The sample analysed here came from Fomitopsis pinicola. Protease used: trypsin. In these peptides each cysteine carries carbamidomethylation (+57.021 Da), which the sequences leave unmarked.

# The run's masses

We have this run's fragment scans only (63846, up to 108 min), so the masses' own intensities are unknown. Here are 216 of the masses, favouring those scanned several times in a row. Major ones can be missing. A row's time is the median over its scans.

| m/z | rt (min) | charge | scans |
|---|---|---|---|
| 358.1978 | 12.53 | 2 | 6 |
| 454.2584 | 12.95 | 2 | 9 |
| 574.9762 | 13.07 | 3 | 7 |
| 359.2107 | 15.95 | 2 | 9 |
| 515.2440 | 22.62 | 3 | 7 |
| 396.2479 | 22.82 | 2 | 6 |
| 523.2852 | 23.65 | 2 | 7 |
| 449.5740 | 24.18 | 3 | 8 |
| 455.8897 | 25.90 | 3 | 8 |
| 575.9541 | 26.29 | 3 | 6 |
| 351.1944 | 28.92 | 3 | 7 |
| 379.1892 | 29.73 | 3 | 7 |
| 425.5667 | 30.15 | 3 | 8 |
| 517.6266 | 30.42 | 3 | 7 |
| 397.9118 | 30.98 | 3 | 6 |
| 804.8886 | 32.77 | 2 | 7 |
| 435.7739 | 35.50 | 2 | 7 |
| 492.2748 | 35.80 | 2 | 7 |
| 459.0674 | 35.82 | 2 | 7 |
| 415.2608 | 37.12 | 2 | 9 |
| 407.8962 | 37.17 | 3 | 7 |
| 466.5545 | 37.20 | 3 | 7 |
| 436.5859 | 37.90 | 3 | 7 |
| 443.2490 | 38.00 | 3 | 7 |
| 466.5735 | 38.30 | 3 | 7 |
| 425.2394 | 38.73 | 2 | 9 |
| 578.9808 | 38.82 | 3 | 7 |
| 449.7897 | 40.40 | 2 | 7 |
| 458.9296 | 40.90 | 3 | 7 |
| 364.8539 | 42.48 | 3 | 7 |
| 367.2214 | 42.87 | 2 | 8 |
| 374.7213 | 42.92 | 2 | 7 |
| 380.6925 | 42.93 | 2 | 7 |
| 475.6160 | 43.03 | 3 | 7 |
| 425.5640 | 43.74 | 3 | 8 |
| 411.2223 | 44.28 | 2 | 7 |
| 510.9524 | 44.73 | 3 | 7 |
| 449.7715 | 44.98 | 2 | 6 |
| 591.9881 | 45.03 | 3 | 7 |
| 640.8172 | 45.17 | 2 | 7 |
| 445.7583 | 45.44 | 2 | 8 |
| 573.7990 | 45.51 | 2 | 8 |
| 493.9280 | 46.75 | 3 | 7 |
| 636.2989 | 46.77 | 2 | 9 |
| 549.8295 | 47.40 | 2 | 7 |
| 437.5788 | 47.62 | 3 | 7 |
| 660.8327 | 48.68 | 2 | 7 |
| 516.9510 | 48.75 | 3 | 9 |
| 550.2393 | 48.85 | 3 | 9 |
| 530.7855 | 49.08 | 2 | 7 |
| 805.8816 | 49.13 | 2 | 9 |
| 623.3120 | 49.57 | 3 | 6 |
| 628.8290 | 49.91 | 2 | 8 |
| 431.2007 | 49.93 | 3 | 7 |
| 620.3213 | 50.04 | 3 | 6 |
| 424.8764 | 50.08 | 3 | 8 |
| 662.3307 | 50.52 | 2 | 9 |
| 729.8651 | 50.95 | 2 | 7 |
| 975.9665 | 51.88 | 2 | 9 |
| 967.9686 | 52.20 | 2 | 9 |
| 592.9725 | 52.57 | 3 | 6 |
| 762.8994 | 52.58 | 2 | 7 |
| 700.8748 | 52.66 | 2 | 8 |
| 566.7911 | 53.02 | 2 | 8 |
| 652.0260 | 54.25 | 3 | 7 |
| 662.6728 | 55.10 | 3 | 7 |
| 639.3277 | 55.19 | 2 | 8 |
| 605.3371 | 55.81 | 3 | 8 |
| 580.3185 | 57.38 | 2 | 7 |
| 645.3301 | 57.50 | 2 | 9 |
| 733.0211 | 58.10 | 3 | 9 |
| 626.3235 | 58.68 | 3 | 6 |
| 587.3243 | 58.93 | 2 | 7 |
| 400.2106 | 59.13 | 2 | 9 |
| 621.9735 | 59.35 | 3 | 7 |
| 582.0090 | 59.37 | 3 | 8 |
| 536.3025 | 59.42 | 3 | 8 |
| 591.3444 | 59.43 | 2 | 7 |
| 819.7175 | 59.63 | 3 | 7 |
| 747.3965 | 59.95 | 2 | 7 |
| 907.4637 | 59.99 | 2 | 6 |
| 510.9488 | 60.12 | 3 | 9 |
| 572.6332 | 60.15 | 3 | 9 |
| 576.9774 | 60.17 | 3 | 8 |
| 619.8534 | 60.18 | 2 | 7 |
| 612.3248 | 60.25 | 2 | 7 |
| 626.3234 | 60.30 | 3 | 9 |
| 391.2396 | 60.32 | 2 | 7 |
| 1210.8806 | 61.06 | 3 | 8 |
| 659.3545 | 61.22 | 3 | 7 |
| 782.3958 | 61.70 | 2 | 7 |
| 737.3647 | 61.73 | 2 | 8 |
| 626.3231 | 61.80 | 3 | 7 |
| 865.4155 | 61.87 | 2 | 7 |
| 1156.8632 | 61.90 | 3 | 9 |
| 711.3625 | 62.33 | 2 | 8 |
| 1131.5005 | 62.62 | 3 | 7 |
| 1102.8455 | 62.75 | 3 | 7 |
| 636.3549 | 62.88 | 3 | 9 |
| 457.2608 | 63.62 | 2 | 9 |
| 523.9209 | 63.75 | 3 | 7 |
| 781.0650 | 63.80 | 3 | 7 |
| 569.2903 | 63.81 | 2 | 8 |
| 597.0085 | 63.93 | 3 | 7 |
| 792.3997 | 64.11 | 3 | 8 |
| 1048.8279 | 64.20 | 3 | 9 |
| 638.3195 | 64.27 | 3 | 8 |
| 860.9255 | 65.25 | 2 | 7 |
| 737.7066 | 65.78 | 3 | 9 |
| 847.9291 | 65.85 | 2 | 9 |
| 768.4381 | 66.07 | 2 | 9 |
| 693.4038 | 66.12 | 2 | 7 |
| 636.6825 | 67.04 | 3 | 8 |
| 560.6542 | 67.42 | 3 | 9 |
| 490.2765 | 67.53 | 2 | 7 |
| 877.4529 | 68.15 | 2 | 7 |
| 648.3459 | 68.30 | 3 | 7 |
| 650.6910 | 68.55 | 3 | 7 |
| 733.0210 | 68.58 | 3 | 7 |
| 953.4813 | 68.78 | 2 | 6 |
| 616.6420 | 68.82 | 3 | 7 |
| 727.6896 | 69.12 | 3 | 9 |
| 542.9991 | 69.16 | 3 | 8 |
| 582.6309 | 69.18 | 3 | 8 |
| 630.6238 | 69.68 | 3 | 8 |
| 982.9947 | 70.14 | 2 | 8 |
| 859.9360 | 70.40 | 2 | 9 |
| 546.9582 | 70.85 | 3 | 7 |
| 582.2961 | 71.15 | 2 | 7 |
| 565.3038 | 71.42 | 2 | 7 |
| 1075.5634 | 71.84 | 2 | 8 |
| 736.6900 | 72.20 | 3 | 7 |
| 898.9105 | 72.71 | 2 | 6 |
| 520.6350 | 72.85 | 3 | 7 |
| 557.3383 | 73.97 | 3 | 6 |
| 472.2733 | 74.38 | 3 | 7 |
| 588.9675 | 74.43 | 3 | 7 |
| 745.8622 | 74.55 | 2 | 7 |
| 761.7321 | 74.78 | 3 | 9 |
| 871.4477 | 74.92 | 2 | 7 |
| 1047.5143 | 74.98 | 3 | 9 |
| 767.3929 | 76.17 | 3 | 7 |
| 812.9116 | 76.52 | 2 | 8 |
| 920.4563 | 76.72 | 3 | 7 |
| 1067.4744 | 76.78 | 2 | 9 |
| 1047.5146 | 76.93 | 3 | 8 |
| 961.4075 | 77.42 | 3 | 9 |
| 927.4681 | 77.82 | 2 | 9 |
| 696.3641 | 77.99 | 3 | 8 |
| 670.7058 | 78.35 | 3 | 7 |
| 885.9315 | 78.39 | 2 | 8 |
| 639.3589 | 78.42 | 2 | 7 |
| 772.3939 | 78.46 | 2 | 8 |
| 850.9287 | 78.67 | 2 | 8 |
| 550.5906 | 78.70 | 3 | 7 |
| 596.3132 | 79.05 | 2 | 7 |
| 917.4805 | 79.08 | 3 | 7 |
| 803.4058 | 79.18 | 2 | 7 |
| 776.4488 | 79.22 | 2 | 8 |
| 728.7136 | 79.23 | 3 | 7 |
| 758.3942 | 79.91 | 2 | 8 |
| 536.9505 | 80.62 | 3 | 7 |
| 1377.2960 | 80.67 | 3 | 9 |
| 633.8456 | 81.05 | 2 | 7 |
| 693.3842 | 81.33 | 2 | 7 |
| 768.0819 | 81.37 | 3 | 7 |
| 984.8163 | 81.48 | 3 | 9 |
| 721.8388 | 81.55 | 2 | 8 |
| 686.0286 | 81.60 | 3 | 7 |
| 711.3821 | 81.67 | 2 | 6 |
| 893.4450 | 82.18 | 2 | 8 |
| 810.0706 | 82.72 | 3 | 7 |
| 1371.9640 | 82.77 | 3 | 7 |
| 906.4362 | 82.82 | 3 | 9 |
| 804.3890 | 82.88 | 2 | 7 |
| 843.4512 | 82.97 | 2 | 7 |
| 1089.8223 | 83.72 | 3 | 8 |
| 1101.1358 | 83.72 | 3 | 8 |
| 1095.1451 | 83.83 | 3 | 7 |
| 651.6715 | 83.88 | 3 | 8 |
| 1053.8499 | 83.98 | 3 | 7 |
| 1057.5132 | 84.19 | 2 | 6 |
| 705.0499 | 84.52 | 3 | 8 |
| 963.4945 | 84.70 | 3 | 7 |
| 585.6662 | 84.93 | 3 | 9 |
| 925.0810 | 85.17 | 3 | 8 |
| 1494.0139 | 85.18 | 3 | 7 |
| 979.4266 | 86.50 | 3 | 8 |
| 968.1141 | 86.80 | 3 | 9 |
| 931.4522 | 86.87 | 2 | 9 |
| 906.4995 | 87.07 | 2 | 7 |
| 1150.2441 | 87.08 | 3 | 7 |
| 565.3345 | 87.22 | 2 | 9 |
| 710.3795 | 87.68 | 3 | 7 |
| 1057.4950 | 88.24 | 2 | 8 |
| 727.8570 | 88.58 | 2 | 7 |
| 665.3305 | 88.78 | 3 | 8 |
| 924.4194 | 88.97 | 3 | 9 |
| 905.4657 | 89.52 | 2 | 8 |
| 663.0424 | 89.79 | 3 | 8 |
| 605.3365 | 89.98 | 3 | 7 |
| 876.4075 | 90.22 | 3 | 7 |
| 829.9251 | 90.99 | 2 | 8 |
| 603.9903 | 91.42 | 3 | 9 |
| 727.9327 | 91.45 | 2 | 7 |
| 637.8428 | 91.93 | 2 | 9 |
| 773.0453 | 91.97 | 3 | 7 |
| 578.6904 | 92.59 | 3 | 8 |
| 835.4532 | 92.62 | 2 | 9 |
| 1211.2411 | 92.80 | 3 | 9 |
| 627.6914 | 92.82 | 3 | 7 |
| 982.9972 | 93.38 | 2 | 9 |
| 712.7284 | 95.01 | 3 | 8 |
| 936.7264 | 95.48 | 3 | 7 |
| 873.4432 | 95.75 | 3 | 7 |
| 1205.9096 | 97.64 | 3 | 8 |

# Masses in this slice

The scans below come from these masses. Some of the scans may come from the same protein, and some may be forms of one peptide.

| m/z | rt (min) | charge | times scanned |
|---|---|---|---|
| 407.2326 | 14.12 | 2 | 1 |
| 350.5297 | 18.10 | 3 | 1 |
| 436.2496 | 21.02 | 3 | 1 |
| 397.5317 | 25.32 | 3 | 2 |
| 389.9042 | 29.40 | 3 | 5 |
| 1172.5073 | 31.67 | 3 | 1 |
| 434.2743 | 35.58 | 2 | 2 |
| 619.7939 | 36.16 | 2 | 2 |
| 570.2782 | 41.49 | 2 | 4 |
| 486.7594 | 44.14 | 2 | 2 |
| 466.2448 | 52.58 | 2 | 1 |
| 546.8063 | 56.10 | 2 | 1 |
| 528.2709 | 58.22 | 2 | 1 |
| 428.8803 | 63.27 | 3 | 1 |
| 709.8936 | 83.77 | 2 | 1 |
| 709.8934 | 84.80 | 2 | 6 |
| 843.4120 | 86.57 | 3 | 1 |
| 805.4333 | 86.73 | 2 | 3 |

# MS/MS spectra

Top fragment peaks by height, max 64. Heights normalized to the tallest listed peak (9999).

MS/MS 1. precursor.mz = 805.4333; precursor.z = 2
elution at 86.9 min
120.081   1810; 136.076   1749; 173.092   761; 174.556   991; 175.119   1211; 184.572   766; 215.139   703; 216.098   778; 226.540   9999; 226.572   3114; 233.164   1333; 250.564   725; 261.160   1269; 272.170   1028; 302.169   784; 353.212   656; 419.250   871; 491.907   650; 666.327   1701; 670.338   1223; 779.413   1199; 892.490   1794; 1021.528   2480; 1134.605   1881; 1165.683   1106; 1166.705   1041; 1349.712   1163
Best hit: LFSQIEILYEAGAR, 99%
Fragment ions: imm(F) = 120.081, imm(Y) = 136.076, y1 = 175.119, int SQ = 216.098, a2 = 233.164, b2 = 261.160, y6 = 666.327, y7 = 779.413, y8 = 892.490, y9 = 1021.528, y10 = 1134.605, y12 = 1349.712

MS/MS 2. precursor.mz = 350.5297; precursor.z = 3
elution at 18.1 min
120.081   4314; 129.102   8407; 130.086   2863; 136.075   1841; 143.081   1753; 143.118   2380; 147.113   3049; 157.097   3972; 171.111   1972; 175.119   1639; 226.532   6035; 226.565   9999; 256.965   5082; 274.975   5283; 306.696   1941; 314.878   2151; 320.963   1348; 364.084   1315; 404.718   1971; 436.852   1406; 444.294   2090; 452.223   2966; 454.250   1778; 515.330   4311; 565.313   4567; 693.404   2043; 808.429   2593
Best hit: AAVDKINYR, 99%
Fragment ions: imm(Y) = 136.075, b2 = 143.081, y1 = 175.119, y6^2+ = 404.718, y3 = 452.223, y7^2+ = 454.250, y4 = 565.313, y5 = 693.404, y6 = 808.429

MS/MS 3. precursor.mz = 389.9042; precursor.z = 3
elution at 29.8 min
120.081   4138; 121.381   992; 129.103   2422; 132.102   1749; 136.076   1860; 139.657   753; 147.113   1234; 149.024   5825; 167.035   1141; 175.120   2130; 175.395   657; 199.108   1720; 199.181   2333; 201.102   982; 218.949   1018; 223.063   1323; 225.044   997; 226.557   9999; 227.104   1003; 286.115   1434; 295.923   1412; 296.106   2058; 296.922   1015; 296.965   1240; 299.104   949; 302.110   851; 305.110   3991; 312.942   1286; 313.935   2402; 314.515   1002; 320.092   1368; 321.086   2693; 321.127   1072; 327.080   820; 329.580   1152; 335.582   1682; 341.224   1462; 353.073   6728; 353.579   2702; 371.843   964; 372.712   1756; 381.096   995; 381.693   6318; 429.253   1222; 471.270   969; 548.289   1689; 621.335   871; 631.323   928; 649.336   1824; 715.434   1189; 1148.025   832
Best hit: none found

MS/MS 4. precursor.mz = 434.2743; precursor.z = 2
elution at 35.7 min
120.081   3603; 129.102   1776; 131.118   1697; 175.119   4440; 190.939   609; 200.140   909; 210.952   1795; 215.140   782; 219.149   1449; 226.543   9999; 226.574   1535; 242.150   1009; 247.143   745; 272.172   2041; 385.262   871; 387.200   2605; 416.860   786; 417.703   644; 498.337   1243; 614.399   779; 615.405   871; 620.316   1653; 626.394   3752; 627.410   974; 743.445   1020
Best hit: LQQLIPR, 99%
Fragment ions: y1 = 175.119, b2 = 242.150, y2 = 272.172, y3 = 385.262, y4 = 498.337, y5 = 626.394

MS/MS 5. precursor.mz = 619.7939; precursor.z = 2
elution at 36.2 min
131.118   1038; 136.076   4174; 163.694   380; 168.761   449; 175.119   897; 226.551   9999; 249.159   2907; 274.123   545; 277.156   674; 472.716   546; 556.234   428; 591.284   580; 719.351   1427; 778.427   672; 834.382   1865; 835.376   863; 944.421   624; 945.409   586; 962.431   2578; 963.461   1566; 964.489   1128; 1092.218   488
Best hit: YIQDGATWER, 99%
Fragment ions: imm(Y) = 136.076, y1 = 175.119, a2 = 249.159, b2 = 277.156, y8-H2O^2+ = 472.716, y4 = 591.284, y6 = 719.351, y7 = 834.382, y8-H2O = 944.421, y8-NH3 = 945.409, y8 = 962.431

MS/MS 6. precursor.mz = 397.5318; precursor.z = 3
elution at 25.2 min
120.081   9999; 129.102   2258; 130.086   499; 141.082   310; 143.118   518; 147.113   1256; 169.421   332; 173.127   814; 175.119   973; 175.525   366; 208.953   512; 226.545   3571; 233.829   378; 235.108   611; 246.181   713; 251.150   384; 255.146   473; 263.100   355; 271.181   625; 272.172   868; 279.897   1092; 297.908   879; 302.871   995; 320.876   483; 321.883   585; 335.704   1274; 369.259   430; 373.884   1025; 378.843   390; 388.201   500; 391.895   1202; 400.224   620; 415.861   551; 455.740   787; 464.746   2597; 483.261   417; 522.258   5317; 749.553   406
Best hit: FDEEERIPR, 99%
Fragment ions: imm(F) = 120.081, y1 = 175.119, a2 = 235.108, y2-NH3 = 255.146, b2 = 263.100, y4^2+ = 271.181, y2 = 272.172, y5^2+ = 335.704, y6^2+ = 400.224, y7-H2O^2+ = 455.740, y7^2+ = 464.746, y8^2+ = 522.258

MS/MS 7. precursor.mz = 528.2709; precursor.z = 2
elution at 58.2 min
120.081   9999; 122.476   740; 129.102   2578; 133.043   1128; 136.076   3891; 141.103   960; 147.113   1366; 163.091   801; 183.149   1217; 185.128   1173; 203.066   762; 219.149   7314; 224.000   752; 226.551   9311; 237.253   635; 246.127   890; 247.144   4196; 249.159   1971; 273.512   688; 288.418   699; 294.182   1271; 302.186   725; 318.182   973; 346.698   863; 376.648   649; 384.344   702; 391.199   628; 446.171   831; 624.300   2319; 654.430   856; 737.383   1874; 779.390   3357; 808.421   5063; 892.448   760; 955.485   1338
Best hit: not identified
Part of the spectrum fits: VFALSNEFK, charge 2, m/z 527.78; its peaks: y1 = 147.113, b2 = 247.144, y2 = 294.182, b3 = 318.182, y5 = 624.300, y6 = 737.383, y7 = 808.421, y8 = 955.485

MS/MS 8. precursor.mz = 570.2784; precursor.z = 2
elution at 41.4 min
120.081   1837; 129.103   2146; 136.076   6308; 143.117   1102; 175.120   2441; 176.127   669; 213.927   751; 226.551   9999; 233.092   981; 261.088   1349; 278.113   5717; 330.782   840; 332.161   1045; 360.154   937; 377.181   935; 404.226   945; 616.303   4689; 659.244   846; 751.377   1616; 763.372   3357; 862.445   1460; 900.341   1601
Best hit: YNVFPDQTR, 99%
Fragment ions: imm(F) = 120.081, imm(Y) = 136.076, y1 = 175.120, b2-NH3 = 261.088, b2 = 278.113, b3-NH3 = 360.154, b3 = 377.181, y3 = 404.226, y5 = 616.303, y6 = 763.372, y7 = 862.445

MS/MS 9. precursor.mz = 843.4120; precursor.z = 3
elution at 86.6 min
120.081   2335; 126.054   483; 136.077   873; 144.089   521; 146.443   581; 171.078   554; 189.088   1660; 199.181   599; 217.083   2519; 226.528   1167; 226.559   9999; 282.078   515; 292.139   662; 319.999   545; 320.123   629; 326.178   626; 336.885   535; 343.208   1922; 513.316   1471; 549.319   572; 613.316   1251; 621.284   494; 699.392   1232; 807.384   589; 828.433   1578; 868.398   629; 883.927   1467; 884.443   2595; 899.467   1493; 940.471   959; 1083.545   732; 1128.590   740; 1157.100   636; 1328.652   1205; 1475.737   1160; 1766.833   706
Best hit: SEFDGILPGHFAETQAEWGLPAR, 99%
Fragment ions: imm(F) = 120.081, a2 = 189.088, b2 = 217.083, int PGH = 292.139, int FDG = 320.123, y3-NH3 = 326.178, y3 = 343.208, y5 = 513.316, y6 = 699.392, y7 = 828.433, y16^2+ = 883.927, y8 = 899.467, y17^2+ = 940.471, y10 = 1128.590, y12 = 1328.652, y13 = 1475.737, y16 = 1766.833

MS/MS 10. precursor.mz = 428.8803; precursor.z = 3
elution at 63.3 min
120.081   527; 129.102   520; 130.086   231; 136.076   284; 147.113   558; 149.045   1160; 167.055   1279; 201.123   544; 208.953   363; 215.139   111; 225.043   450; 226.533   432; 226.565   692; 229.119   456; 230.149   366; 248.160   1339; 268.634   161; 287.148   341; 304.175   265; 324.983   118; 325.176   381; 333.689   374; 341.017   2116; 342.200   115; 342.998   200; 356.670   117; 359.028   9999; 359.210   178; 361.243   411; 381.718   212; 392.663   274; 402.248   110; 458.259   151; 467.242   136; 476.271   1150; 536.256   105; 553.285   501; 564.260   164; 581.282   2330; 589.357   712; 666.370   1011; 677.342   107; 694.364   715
Best hit: GRTEM(+15.99)LEAFSK, 90%
Fragment ions: imm(F) = 120.081, y1-H2O = 129.102, y1-NH3 = 130.086, y1 = 147.113, y9^2+ = 536.256, y5-NH3 = 564.260, y5 = 581.282, y6-NH3 = 677.342, y6 = 694.364
Likely interfering peptide: FRYNILDLTK, charge 3, m/z 428.24; its peaks: y2 = 248.160, b2 = 304.175, y3 = 361.243, b3 = 467.242, y4 = 476.271, y5 = 589.357

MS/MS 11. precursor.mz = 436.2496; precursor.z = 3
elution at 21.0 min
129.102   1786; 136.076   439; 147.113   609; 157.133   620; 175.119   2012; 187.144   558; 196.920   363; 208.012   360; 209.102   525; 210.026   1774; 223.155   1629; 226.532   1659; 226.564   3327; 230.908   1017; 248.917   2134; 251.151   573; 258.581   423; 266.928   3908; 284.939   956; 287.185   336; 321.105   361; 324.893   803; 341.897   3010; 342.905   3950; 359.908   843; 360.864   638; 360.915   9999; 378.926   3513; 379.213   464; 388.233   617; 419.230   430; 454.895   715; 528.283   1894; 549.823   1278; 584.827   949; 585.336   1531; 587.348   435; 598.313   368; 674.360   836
Best hit: HAGILQDQLRR, 90%
Fragment ions: y1 = 175.119, b2 = 209.102, b4 = 379.213, y9^2+ = 549.823, y10^2+ = 585.336

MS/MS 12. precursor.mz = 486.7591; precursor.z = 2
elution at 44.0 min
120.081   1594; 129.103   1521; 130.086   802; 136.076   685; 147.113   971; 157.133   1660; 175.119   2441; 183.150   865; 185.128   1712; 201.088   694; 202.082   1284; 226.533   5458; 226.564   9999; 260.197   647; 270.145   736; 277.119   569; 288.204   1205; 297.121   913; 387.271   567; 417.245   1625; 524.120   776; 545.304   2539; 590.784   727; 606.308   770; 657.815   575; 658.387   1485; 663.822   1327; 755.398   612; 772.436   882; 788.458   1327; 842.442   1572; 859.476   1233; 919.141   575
Best hit: (+42.01)-ASNIQEIR, 99%
Fragment ions: y1 = 175.119, b2 = 201.088, y2 = 288.204, b3-H2O = 297.121, y3 = 417.245, y4 = 545.304, y5 = 658.387, y6-NH3 = 755.398, y6 = 772.436, y7-NH3 = 842.442, y7 = 859.476

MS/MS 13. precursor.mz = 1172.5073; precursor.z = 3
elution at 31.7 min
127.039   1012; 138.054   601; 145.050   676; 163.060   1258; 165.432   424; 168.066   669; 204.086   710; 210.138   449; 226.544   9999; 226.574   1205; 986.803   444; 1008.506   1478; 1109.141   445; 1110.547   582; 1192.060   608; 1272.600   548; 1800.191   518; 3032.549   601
Best hit: no reliable match

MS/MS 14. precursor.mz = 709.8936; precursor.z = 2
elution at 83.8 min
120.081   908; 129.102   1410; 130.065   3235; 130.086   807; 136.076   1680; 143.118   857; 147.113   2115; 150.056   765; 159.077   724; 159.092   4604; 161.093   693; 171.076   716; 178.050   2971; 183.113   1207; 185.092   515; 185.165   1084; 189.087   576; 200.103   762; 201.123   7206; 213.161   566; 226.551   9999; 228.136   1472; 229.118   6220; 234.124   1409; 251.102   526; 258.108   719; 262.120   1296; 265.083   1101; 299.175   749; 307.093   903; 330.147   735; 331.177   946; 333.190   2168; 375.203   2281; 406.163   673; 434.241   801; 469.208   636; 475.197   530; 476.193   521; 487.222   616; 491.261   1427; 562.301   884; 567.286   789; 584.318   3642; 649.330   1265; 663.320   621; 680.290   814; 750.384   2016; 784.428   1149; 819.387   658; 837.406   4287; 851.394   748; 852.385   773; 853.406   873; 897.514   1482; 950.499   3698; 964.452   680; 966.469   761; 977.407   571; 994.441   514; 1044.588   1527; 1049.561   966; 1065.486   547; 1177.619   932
Best hit: NFLFLTVPPTNR, 90%
Fragment ions: imm(F) = 120.081, a2 = 234.124, b2 = 262.120, y6-H2O^2+ = 333.190, b3 = 375.203, y5-NH3 = 567.286, y5 = 584.318, y7 = 784.428, y8 = 897.514, y9 = 1044.588

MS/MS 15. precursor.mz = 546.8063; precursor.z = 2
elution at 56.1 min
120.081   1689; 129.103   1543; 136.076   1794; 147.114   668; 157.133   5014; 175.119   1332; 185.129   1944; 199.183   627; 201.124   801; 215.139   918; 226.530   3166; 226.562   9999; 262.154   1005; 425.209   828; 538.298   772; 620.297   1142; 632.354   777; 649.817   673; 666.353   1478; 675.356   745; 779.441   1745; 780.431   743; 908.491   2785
Best hit: AIELQLYSR, 99%
Fragment ions: imm(Y) = 136.076, a2 = 157.133, y1 = 175.119, b2 = 185.129, y2 = 262.154, y3 = 425.209, y4 = 538.298, y5 = 666.353, y6 = 779.441, y7 = 908.491

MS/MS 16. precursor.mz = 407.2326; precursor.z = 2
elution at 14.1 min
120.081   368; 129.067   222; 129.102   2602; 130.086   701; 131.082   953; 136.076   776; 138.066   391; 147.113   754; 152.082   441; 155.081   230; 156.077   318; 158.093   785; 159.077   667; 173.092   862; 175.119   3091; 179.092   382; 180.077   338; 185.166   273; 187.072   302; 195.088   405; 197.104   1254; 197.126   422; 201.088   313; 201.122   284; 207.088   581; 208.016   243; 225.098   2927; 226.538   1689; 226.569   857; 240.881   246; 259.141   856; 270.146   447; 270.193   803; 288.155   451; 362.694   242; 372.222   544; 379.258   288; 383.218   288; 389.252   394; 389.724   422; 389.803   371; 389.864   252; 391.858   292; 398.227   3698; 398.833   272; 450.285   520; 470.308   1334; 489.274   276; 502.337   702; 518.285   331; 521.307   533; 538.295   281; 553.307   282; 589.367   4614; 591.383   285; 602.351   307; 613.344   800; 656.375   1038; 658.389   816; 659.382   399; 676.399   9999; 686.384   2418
Best hit: HSSLLTR, 99%
Fragment ions: y1-NH3 = 158.093, y1 = 175.119, a2 = 197.104, int SL = 201.122, b2-H2O = 207.088, b2 = 225.098, y2-NH3 = 259.141, int SSL-H2O = 270.146, int SSL = 288.155, y3-NH3 = 372.222, y3 = 389.252, p-H2O^2+ = 398.227, y4 = 502.337, b5 = 538.295, y5 = 589.367, y6-H2O = 658.389, y6 = 676.399

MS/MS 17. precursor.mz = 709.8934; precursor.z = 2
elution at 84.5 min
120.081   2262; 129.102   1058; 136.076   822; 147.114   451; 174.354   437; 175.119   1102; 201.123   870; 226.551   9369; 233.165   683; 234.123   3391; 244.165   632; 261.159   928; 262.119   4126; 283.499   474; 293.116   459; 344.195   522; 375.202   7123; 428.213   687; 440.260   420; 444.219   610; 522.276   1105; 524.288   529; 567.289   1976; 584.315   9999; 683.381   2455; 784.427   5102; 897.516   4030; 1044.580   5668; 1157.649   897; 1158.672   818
The same precursor as scan 14. The peaks in common include scan 14's b2, b3, y5, y7, y8 and y9.
Best hit: NFLFLTVPPTNR, 99%
Fragment ions: imm(F) = 120.081, y1 = 175.119, int TV = 201.123, int FL-CO = 233.165, a2 = 234.123, int FL = 261.159, b2 = 262.119, b3 = 375.202, y8-H2O^2+ = 440.260, b4 = 522.276, y5-NH3 = 567.289, y5 = 584.315, y6 = 683.381, y7 = 784.427, y8 = 897.516, y9 = 1044.580

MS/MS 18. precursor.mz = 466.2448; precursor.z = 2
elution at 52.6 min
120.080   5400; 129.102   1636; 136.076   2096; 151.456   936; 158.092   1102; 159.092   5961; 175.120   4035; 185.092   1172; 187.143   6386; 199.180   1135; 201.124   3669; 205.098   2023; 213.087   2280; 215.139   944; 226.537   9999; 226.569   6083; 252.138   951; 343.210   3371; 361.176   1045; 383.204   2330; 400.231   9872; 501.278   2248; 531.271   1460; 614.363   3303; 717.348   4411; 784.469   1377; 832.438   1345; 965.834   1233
Best hit: TLWMPGAR, 98%
Fragment ions: y1-NH3 = 158.092, imm(W) = 159.092, y1 = 175.120, a2 = 187.143, b2 = 215.139, b3-H2O = 383.204, y4 = 400.231, y5 = 531.271, y6 = 717.348

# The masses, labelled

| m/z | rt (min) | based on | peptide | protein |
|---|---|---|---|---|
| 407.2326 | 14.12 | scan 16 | HSSLLTR | Mannosyltransferase (S8EAA4) |
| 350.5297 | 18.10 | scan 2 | AAVDKINYR | Mannosyltransferase (S8EAA4) |
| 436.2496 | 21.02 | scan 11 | HAGILQDQLRR | Mannosyltransferase (S8EAA4) |
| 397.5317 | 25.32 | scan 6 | FDEEERIPR | Mannosyltransferase (S8EAA4) |
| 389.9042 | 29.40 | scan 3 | no label | - |
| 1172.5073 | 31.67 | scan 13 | no label | - |
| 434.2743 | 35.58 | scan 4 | LQQLIPR | Argininosuccinate lyase (S8ET75) |
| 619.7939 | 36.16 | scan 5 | YIQDGATWER | Mannosyltransferase (S8EAA4) |
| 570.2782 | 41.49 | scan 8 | YNVFPDQTR | Mannosyltransferase (S8EAA4) |
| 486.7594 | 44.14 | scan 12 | (+42.01)-ASNIQEIR | Mannosyltransferase (S8EAA4) |
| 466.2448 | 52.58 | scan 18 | TLWMPGAR | Mannosyltransferase (S8EAA4) |
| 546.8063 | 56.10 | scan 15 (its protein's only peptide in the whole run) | AIELQLYSR | Ras-GAP domain-containing protein (S8DPB4) (rests on one peptide) |
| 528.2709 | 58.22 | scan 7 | no label | - |
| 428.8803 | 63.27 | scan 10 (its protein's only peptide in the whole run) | GRTEM(+15.99)LEAFSK | Uncharacterized protein (A0A165MAE3) (rests on one peptide) |
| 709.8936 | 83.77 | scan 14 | NFLFLTVPPTNR | Carbohydrate esterase family 16 protein (S8DU77) |
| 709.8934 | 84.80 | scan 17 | NFLFLTVPPTNR | Carbohydrate esterase family 16 protein (S8DU77) |
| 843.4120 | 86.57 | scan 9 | SEFDGILPGHFAETQAEWGLPAR | Mannosyltransferase (S8EAA4) |
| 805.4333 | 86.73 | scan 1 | LFSQIEILYEAGAR | Carbohydrate esterase family 16 protein (S8DU77) |

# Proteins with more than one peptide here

- Scans 1, 14 and 17: 2 peptides of Carbohydrate esterase family 16 protein (FOMPIDRAFT_1169340, S8DU77, Fomitopsis schrenkii). These scans cover residues 162-187 of its 311 residues.
- Scans 2, 5, 6, 8, 9, 11, 12, 16 and 18: 9 peptides of Mannosyltransferase (FOMPIDRAFT_143114, S8EAA4, Fomitopsis schrenkii). These scans cover residues 2-9, 29-39, 151-159, 299-307, 499-507, 546-568, 617-626 and 637-651 of its 683 residues.